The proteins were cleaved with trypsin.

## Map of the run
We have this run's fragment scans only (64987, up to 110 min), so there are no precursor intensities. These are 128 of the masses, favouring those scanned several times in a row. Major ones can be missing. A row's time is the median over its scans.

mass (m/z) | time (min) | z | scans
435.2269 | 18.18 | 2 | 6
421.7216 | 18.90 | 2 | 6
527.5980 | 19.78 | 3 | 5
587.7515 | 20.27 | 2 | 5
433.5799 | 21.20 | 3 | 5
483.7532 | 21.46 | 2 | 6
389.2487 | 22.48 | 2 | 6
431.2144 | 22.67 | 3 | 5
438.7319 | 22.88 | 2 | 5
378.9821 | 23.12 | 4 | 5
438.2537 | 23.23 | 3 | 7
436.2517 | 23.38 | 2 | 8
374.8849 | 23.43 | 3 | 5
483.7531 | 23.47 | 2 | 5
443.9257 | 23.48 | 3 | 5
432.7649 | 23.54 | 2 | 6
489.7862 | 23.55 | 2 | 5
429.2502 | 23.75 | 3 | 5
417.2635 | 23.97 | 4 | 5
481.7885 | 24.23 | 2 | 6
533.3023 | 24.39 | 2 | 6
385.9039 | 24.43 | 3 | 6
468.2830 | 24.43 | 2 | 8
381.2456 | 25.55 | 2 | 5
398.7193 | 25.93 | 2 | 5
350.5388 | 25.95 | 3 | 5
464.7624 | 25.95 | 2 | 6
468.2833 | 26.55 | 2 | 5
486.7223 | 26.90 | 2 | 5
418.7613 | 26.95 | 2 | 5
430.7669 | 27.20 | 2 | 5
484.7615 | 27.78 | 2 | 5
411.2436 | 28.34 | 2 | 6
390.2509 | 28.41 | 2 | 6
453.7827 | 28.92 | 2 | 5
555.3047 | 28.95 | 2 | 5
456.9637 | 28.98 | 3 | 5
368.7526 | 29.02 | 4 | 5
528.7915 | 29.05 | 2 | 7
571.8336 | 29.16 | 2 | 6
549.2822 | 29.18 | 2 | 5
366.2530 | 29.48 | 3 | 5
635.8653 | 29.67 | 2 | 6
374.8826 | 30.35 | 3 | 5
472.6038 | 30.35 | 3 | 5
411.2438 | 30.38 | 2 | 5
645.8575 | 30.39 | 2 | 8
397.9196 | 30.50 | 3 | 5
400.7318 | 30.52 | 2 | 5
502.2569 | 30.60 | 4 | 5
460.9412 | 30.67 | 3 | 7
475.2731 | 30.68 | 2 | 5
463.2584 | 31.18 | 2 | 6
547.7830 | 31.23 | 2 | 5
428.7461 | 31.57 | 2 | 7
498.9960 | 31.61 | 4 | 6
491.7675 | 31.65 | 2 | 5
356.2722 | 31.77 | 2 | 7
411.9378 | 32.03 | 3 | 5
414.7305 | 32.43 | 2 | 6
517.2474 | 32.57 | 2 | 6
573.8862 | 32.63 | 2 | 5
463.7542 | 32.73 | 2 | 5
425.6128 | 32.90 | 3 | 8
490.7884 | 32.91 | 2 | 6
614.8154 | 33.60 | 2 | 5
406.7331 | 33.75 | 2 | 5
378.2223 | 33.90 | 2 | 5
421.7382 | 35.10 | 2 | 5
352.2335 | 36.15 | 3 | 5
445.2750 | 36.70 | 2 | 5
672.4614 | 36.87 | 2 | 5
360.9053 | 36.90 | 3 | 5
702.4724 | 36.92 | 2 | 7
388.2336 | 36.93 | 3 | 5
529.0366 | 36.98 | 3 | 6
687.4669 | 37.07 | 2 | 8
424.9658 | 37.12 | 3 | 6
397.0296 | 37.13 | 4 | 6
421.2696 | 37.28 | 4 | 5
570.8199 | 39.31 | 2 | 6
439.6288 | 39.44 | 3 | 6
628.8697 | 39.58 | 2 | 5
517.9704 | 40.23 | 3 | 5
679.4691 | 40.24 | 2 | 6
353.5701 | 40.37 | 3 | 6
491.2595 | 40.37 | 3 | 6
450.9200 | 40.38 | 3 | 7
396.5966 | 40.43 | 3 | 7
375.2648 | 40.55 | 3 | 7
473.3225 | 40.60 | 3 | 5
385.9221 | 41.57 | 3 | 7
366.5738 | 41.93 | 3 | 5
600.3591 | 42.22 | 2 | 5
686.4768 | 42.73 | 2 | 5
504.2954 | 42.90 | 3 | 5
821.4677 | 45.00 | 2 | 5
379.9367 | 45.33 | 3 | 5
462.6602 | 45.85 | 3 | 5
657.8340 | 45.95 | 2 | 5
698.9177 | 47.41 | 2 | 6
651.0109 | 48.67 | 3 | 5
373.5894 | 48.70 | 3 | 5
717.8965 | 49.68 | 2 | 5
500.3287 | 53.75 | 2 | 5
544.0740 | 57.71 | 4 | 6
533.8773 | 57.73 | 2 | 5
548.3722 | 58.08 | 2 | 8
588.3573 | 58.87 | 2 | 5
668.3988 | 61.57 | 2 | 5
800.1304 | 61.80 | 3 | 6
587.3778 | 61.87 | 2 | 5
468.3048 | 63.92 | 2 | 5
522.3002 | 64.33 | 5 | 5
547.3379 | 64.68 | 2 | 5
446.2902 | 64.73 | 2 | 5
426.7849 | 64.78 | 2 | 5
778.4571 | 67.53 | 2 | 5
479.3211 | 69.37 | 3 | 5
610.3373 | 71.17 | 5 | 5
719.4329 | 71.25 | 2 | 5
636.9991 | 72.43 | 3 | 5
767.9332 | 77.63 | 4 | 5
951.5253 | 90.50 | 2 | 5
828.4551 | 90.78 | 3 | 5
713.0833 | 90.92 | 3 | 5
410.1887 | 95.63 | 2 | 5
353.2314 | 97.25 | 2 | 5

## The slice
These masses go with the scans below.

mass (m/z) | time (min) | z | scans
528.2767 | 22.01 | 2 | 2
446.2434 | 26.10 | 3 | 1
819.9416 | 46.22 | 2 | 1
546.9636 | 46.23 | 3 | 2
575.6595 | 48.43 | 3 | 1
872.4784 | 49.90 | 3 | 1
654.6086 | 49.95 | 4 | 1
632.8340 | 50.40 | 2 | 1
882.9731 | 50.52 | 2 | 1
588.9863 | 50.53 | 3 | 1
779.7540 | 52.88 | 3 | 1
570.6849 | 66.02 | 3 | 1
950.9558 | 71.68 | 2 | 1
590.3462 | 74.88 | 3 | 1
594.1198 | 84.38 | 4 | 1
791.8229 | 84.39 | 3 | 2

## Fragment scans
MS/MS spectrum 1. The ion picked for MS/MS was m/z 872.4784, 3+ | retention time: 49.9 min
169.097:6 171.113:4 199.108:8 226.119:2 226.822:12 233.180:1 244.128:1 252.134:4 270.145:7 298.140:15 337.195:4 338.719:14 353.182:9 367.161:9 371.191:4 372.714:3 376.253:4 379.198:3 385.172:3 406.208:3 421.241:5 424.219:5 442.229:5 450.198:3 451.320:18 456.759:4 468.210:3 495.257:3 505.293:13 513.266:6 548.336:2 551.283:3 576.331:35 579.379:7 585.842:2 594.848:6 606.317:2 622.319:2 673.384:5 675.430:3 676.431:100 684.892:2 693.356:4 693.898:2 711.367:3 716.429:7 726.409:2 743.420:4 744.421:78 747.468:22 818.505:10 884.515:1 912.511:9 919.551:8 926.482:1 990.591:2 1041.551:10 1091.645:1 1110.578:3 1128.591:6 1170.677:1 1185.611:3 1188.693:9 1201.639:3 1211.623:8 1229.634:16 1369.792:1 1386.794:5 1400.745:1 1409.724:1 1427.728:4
Peak assignments:
mz,ion
169.097,int AP
171.113,int TP-CO
199.108,int TP
226.119,int PQ
244.128,int ATA
252.134,int PTA-H2O
270.145,int PTA
298.140,int EAP
338.719,y3++
371.191,int TPTA
376.253,b1
385.172,int PAES
442.229,int PTATA
451.320,y1
505.293,b2
513.266,int PTATAA
548.336,a3
576.331,b3
579.379,y2
585.842,y9-H2O++
594.848,y9++
673.384,b4
676.431,y3
684.892,y11-H2O++
693.898,y11++
716.429,a5
726.409,b5-H2O
744.421,b5
747.468,y4
818.505,y5
884.515,a7
912.511,b7
919.551,y6
990.591,y7
1041.551,b8
1091.645,y8
1110.578,b9-H2O
1128.591,b9
1170.677,y9-H2O
1188.693,y9
1201.639,a10
1211.623,b10-H2O
1229.634,b10
1386.794,y11
1409.724,b12-H2O
1427.728,b12
Best candidate: [TMTpro]-AEAPAPAESTPTPTATAAPQK[TMTpro]
Estimated probability: 99%
Other contenders: none close

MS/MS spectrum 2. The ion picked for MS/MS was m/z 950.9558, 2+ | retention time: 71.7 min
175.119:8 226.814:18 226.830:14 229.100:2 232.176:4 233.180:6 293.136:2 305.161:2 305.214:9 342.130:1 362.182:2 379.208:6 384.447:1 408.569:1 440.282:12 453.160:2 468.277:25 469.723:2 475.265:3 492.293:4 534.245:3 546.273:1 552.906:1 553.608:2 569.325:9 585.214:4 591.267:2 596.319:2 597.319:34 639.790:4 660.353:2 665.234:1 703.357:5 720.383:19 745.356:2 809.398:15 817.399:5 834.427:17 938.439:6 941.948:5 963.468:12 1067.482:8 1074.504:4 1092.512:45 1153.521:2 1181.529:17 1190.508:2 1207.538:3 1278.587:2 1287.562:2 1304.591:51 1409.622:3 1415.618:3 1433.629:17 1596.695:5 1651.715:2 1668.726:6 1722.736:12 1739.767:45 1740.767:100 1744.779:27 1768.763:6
Peak assignments:
mz,ion
175.119,y1
229.100,int PM
305.161,y2-NH3
305.214,tag ion
342.130,int EPD
362.182,y3-NH3
379.208,y3
440.282,a1
468.277,b1
475.265,y4-NH3
492.293,y4
546.273,int PMLGF
569.325,a2
585.214,int PDEEN
597.319,b2
703.357,y6-NH3
720.383,y6
809.398,b4
817.399,y7-NH3
834.427,y7
938.439,b5
941.948,precursor-H2O++
963.468,y8
1067.482,b6
1074.504,y9-H2O
1092.512,y9
1181.529,b7
1190.508,y10-NH3
1207.538,y10
1278.587,b8
1287.562,y11-NH3
1304.591,y11
1409.622,b9
1415.618,y12-H2O
1433.629,y12
Best candidate: [TMTpro]-YEPDEENPMLGFR
Estimated probability: 99%
Other contenders: none close

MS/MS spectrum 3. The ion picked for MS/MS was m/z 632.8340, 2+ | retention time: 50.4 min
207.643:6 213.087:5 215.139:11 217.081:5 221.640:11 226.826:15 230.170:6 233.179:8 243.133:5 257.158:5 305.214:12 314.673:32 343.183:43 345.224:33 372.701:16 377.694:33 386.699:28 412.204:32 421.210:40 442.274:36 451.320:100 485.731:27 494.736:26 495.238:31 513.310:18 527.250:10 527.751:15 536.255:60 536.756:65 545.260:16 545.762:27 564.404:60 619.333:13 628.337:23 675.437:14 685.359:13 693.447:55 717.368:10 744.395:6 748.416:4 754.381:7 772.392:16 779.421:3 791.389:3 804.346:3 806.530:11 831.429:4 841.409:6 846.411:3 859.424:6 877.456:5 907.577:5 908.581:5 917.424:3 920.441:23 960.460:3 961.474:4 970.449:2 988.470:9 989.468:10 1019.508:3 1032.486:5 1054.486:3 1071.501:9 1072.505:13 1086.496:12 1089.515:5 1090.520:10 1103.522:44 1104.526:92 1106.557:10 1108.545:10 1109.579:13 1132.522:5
Peak assignments:
mz,ion
305.214,tag ion
345.224,y3
619.333,b3
717.368,y6
846.411,y7
920.441,b5
1019.508,b6
Best candidate: [TMTpro]-NEAWDVAR
Estimated probability: 90%
Other contenders: none close
Likely co-fragmented peptide: [TMTpro]-HADGSSETIELK[TMTpro], charge 3, m/z 632.35; its peaks: y1 451.320, b2 513.310, y2 564.404, b3 628.337, b4 685.359, y3 693.447, b5 772.392, y4 806.530, b6 859.424, y5 907.577, b7 988.470, b8 1089.515

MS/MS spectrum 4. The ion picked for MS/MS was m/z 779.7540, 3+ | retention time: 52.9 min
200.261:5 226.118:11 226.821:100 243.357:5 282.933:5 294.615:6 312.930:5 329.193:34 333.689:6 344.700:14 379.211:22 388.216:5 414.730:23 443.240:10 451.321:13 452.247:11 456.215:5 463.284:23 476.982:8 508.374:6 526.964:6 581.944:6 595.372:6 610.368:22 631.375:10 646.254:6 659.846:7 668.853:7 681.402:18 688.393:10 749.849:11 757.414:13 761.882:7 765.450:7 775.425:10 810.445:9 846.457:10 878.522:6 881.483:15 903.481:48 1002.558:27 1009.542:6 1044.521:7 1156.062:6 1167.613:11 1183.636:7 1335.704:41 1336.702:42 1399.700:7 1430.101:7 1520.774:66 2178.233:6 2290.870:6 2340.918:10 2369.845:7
Peak assignments:
mz,ion
226.118,int PAG
329.193,y3
463.284,b2
610.368,y6
631.375,b4
659.846,y14-NH3++
681.402,y7
688.393,b5
757.414,b6-H2O
775.425,b6
810.445,y8
846.457,b7
881.483,y9
903.481,b8
1002.558,b9
1009.542,y10
1167.613,y12
1335.704,y14
1336.702,y14 isotope
Best candidate: [TMTpro]-SAPAGSAGVPAGTQAEAPALPGR
Estimated probability: 99%
Other contenders: none close

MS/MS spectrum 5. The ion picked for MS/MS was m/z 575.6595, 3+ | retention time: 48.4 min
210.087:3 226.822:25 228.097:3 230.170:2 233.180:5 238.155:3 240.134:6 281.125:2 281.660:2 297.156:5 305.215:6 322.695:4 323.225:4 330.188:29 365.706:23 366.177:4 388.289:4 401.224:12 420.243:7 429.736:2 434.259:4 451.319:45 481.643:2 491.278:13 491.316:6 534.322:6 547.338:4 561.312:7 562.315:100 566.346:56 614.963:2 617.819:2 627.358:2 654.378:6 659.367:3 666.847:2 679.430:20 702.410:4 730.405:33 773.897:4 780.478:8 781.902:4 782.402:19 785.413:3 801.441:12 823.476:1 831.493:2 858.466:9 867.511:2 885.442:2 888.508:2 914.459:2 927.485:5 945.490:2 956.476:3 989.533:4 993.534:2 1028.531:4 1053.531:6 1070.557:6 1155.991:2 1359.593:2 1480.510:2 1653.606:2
Peak assignments:
mz,ion
240.134,int AAP
297.156,int PAAG
305.215,tag ion
420.243,b1
434.259,y5++
451.319,y1
491.278,b2
534.322,a3
562.315,b3
566.346,y2
659.367,b4
679.430,y3
702.410,a5
730.405,b5
780.478,y4
801.441,b6
858.466,b7
867.511,y5
927.485,b8-H2O
945.490,b8
1028.531,b9-H2O
Best candidate: [TMTpro]-DAAPAAGSTLDK[TMTpro]
Estimated probability: 99%
Other contenders: none close

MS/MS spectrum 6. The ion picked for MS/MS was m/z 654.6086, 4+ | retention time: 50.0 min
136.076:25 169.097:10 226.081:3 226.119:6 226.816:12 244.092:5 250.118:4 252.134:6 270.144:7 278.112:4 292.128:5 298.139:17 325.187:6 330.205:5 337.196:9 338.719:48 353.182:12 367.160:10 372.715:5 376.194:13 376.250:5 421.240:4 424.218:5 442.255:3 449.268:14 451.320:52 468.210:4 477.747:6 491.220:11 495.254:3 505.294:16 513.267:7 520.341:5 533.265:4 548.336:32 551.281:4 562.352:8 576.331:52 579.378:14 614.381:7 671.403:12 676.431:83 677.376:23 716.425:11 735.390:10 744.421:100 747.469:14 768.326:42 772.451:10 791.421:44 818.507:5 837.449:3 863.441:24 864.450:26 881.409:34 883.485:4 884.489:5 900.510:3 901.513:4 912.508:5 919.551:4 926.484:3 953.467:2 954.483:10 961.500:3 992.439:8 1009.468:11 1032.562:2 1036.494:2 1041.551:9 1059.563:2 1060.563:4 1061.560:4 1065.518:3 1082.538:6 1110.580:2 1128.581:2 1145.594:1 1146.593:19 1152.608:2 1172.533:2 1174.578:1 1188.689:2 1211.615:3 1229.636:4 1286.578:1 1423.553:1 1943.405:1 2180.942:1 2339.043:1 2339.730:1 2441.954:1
The same neutral mass as scan 1, in a different charge state and at about the same time. Shared peaks include that scan's y1, y2, y3, y3++, y4, y5, y6 and y9.
Peak assignments:
mz,ion
169.097,int AP
226.119,int PQ
252.134,int PTA-H2O
270.144,int PTA
298.139,int EAP
330.205,y3-NH3++
338.719,y3++
376.250,b1
451.320,y1
505.294,b2
513.267,int PTATAA
548.336,a3
562.352,y2-NH3
576.331,b3
579.378,y2
676.431,y3
716.425,a5
744.421,b5
747.469,y4
818.507,y5
912.508,b7
919.551,y6
1041.551,b8
1110.580,b9-H2O
1128.581,b9
1188.689,y9
1211.615,b10-H2O
1229.636,b10
Best candidate: [TMTpro]-AEAPAPAESTPTPTATAAPQK[TMTpro]
Estimated probability: 99%
Other contenders: none close
Likely co-fragmented peptide: [TMTpro]-SGVENYQINYDSNR, charge 3, m/z 654.99; its peaks: y3 376.194, b2 449.268, y4 491.220, b4 677.376, y6 768.326, b5 791.421, y7 881.409, b6 954.483, y8 1009.468, b7 1082.538, y9 1172.533, y10 1286.578

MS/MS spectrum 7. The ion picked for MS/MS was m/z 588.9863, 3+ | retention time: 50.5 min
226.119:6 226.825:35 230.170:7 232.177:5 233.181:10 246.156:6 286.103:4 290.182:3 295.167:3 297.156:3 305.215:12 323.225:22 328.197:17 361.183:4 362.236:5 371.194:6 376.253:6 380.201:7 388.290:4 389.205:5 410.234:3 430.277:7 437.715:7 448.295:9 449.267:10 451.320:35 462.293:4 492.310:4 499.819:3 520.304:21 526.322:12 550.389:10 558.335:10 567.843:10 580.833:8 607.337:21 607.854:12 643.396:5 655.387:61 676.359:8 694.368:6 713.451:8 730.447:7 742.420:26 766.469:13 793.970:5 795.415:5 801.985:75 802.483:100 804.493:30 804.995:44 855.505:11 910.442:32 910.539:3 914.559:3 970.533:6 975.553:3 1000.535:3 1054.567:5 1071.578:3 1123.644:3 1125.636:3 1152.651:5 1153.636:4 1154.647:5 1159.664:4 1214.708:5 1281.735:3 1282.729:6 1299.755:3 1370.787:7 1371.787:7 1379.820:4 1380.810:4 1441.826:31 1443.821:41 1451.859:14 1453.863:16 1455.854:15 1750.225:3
Peak assignments:
mz,ion
246.156,y2
297.156,int PQA
305.215,tag ion
328.197,y6++
362.236,b1
430.277,y4
449.267,b2
492.310,a3
520.304,b3
558.335,y5
607.337,b4
655.387,y6
676.359,b5-H2O
694.368,b5
742.420,y7
795.415,b6
855.505,y8
910.442,b7
970.533,y9
1071.578,y10
Best candidate: [TMTpro]-GSASSTDLSPQAIAR
Estimated probability: 99%
Other contenders: none close

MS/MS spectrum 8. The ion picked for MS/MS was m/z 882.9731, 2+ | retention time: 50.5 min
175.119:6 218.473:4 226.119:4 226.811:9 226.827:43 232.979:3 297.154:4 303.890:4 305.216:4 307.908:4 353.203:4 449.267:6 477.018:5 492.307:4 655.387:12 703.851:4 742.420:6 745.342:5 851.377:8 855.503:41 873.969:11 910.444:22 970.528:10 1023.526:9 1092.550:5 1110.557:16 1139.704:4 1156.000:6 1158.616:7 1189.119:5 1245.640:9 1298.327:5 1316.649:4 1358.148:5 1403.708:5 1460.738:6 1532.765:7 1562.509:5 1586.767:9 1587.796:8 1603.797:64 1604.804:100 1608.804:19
Same neutral mass as scan 7, at another charge and at about the same time. Recurring here: scan 7's b2, b7, y6, y7, y8 and y9.
Peak assignments:
mz,ion
175.119,y1
297.154,int PQA
305.216,tag ion
449.267,b2
492.307,a3
655.387,y6
742.420,y7
855.503,y8
873.969,precursor-H2O++
910.444,b7
970.528,y9
1023.526,b8
1092.550,b9-H2O
1110.557,b9
1158.616,y11
1245.640,y12
1403.708,y14
Best candidate: [TMTpro]-GSASSTDLSPQAIAR
Estimated probability: 99%
Other contenders: none close

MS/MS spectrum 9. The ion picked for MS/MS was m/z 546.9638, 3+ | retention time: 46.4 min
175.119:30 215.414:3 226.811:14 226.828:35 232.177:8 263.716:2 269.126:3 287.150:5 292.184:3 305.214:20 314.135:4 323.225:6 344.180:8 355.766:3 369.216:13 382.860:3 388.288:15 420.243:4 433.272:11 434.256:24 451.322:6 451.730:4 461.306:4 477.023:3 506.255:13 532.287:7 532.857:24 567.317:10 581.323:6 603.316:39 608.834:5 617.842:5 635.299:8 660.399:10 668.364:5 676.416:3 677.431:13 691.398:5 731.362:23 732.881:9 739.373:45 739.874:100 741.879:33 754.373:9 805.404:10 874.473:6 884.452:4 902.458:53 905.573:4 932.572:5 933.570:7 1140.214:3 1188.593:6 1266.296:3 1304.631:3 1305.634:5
Peak assignments:
mz,ion
175.119,y1
305.214,tag ion
344.180,int IET
369.216,b3++
434.256,b1
451.730,y8++
506.255,y4
567.317,b7++
581.323,b2
603.316,y10++
608.834,b8-H2O++
617.842,b8++
635.299,y5
668.364,b9++
731.362,y6-NH3
732.881,b10++
805.404,y7
874.473,b5-NH3
884.452,y8-H2O
902.458,y8
1188.593,y10-NH3
Best candidate: [TMTpro]-EFRPGIETTER
Estimated probability: 99%
Other contenders: none close

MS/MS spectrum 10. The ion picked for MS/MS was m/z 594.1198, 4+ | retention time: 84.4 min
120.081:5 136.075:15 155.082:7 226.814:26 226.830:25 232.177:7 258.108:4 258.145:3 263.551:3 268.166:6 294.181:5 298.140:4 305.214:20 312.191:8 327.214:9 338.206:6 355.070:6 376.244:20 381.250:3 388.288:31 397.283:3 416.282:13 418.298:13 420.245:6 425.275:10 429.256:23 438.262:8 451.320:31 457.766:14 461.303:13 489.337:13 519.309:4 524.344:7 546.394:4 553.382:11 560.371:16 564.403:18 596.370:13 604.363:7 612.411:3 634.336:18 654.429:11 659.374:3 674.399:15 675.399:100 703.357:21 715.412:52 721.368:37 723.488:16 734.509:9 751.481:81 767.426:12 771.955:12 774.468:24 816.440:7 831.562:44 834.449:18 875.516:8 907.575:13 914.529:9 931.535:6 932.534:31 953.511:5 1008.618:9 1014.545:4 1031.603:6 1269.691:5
Peak assignments:
mz,ion
136.075,imm Y
268.166,int IPG
305.214,tag ion
381.250,int IPGL
416.282,y5++
420.245,b1
451.320,y1
519.309,b2
546.394,y2-H2O
564.403,y2
634.336,b3
703.357,b4-H2O
715.412,b7++
721.368,b4
734.509,y4
771.955,b8++
816.440,b5-H2O
831.562,y5
834.449,b5
Best candidate: [TMTpro]-DVDSIYK[TMTpro]IPGLLK[TMTpro]
Estimated probability: 99%
Other contenders: none close

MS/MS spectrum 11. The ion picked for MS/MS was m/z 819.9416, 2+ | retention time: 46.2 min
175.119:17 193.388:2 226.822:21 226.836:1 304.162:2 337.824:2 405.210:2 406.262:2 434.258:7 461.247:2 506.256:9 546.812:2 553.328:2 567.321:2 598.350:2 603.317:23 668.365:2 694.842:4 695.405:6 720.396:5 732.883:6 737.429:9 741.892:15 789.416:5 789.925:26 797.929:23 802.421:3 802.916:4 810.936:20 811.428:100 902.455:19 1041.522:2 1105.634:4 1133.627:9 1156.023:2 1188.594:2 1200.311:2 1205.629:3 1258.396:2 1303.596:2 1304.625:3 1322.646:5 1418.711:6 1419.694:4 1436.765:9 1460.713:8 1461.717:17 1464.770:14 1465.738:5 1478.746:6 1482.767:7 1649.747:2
The same neutral mass as scan 9, in a different charge state and at about the same time. Shared peaks include that scan's b1, b7++, b9++, b10++, y1, y4, y8 and y10++.
Peak assignments:
mz,ion
175.119,y1
304.162,y2
405.210,y3
406.262,a1
434.258,b1
506.256,y4
553.328,a2
567.321,b7++
603.317,y10++
668.365,b9++
720.396,b3-NH3
732.883,b10++
737.429,b3
810.936,precursor-H2O++
811.428,precursor-NH3++
902.455,y8
1041.522,y9-NH3
1105.634,a7
1133.627,b7
1188.594,y10-NH3
1205.629,y10
1436.765,a10
1464.770,b10
Best candidate: [TMTpro]-EFRPGIETTER
Estimated probability: 99%
Other contenders: none close

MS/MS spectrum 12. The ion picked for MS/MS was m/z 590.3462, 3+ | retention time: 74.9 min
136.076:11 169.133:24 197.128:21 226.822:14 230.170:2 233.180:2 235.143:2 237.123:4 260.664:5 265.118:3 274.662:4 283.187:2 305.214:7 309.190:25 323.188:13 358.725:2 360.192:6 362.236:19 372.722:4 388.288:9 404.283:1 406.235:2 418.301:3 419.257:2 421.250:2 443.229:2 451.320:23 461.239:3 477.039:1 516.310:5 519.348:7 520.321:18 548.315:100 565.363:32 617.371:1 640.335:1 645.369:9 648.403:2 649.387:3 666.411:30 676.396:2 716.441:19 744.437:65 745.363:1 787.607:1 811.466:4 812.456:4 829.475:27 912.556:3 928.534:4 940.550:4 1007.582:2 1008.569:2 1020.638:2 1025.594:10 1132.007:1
Peak assignments:
mz,ion
136.076,imm Y
169.133,int PV-CO
197.128,int PV
237.123,int YT-CO
265.118,int YT
283.187,y2++
305.214,tag ion
360.192,int PVY
362.236,b1
406.235,y4-H2O++
451.320,y1
461.239,int PVYT
520.321,a2
548.315,b2
565.363,y2
617.371,a3
645.369,b3
648.403,y3-H2O
649.387,y3-NH3
666.411,y3
716.441,a4
744.437,b4
811.466,y4-H2O
829.475,y4
928.534,y5
940.550,b6
1007.582,y6-H2O
1008.569,y6-NH3
1025.594,y6
Best candidate: [TMTpro]-GWPVPVYTNK[TMTpro]
Estimated probability: 99%
Other contenders: none close

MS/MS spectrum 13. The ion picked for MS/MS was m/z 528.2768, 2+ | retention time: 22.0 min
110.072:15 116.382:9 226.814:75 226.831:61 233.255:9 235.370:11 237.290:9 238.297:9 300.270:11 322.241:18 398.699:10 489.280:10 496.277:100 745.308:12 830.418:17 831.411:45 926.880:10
Peak assignments: no ion series assigned
Best candidate: no reliable match

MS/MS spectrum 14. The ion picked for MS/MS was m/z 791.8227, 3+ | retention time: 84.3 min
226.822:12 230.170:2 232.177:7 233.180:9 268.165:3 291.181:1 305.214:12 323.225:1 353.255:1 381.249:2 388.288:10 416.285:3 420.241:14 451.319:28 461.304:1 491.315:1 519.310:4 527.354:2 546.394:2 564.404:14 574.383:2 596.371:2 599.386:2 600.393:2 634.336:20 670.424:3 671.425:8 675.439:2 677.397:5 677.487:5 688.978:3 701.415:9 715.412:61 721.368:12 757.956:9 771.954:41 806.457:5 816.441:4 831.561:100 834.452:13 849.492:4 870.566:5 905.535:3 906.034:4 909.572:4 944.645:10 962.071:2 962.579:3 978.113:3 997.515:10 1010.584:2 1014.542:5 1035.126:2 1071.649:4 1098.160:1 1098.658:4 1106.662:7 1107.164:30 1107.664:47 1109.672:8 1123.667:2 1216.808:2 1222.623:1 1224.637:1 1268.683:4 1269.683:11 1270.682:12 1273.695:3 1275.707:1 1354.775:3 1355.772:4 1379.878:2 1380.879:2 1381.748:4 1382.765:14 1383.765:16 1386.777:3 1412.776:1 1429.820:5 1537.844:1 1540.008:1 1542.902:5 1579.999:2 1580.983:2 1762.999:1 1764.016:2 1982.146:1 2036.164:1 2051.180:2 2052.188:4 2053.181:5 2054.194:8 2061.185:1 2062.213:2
Same neutral mass as scan 10, in a different charge state and at about the same time. Recurring here: that scan's b4, b5, b7++, b8++, y1, y2, y5 and y5++.
Peak assignments:
mz,ion
268.165,int IPG
305.214,tag ion
381.249,int IPGL
416.285,y5++
420.241,b1
451.319,y1
491.315,a2
519.310,b2
546.394,y2-H2O
564.404,y2
596.371,int YK[TMTpro]
634.336,b3
677.487,y3
688.978,y7++
715.412,b7++
721.368,b4
771.954,b8++
806.457,a5
816.441,b5-H2O
831.561,y5
834.452,b5
870.566,y10++
905.535,b11++
906.034,b11++ isotope
944.645,y6
962.071,b12++
962.579,b12++ isotope
997.515,b6
1429.820,b7
1540.008,y8
1542.902,b8
Best candidate: [TMTpro]-DVDSIYK[TMTpro]IPGLLK[TMTpro]
Estimated probability: 99%
Other contenders: none close

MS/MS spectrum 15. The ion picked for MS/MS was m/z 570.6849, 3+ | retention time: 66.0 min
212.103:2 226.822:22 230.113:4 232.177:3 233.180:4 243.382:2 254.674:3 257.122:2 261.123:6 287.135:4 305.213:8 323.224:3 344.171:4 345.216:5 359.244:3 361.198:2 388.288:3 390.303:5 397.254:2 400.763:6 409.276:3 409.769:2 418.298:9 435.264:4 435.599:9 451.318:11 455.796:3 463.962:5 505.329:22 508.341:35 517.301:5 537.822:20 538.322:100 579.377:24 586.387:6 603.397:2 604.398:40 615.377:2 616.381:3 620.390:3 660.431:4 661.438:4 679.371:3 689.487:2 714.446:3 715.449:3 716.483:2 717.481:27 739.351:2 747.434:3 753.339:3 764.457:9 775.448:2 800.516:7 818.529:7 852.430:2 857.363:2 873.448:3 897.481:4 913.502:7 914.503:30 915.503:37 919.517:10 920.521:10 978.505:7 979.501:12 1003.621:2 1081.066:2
Peak assignments:
mz,ion
254.674,y2++
257.122,int GQA
287.135,int TQG
305.213,tag ion
390.303,a1
418.298,b1
451.318,y1
505.329,b2
508.341,y2
579.377,y3
586.387,b3-H2O
604.398,b3
689.487,a4
717.481,b4
747.434,y5-NH3
764.457,y5
800.516,b5-H2O
818.529,b5
Best candidate: [TMTpro]-LSVLTQGQAGK[TMTpro]
Estimated probability: 99%
Other contenders: none close

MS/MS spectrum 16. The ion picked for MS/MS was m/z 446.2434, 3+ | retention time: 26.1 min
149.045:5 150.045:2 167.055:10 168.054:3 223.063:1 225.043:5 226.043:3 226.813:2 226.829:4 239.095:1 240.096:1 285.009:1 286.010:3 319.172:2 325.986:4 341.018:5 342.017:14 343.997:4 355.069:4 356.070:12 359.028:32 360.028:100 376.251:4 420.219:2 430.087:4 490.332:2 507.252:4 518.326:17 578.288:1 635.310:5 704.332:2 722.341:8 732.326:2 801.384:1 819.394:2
Peak assignments:
mz,ion
319.172,y3
376.251,b1
420.219,y4
490.332,a3
507.252,y5
518.326,b3
578.288,y6
635.310,y7
704.332,y8-H2O
722.341,y8
801.384,y9-H2O
819.394,y9
Best candidate: [TMTpro]-AAAPSGASTGSR
Estimated probability: 99%
Other contenders: none close

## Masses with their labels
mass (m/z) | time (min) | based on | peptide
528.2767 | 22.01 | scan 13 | no label
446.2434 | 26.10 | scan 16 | [TMTpro]-AAAPSGASTGSR
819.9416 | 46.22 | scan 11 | [TMTpro]-EFRPGIETTER
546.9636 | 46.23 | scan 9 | [TMTpro]-EFRPGIETTER
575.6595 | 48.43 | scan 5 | [TMTpro]-DAAPAAGSTLDK[TMTpro]
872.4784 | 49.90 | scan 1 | [TMTpro]-AEAPAPAESTPTPTATAAPQK[TMTpro]
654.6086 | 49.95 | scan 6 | [TMTpro]-AEAPAPAESTPTPTATAAPQK[TMTpro]
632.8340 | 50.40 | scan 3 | [TMTpro]-NEAWDVAR
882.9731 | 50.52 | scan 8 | [TMTpro]-GSASSTDLSPQAIAR
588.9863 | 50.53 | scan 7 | [TMTpro]-GSASSTDLSPQAIAR
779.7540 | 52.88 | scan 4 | [TMTpro]-SAPAGSAGVPAGTQAEAPALPGR
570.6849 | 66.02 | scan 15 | [TMTpro]-LSVLTQGQAGK[TMTpro]
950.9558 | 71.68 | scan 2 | [TMTpro]-YEPDEENPMLGFR
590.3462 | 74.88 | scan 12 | [TMTpro]-GWPVPVYTNK[TMTpro]
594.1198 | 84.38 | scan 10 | [TMTpro]-DVDSIYK[TMTpro]IPGLLK[TMTpro]
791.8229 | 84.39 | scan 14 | [TMTpro]-DVDSIYK[TMTpro]IPGLLK[TMTpro]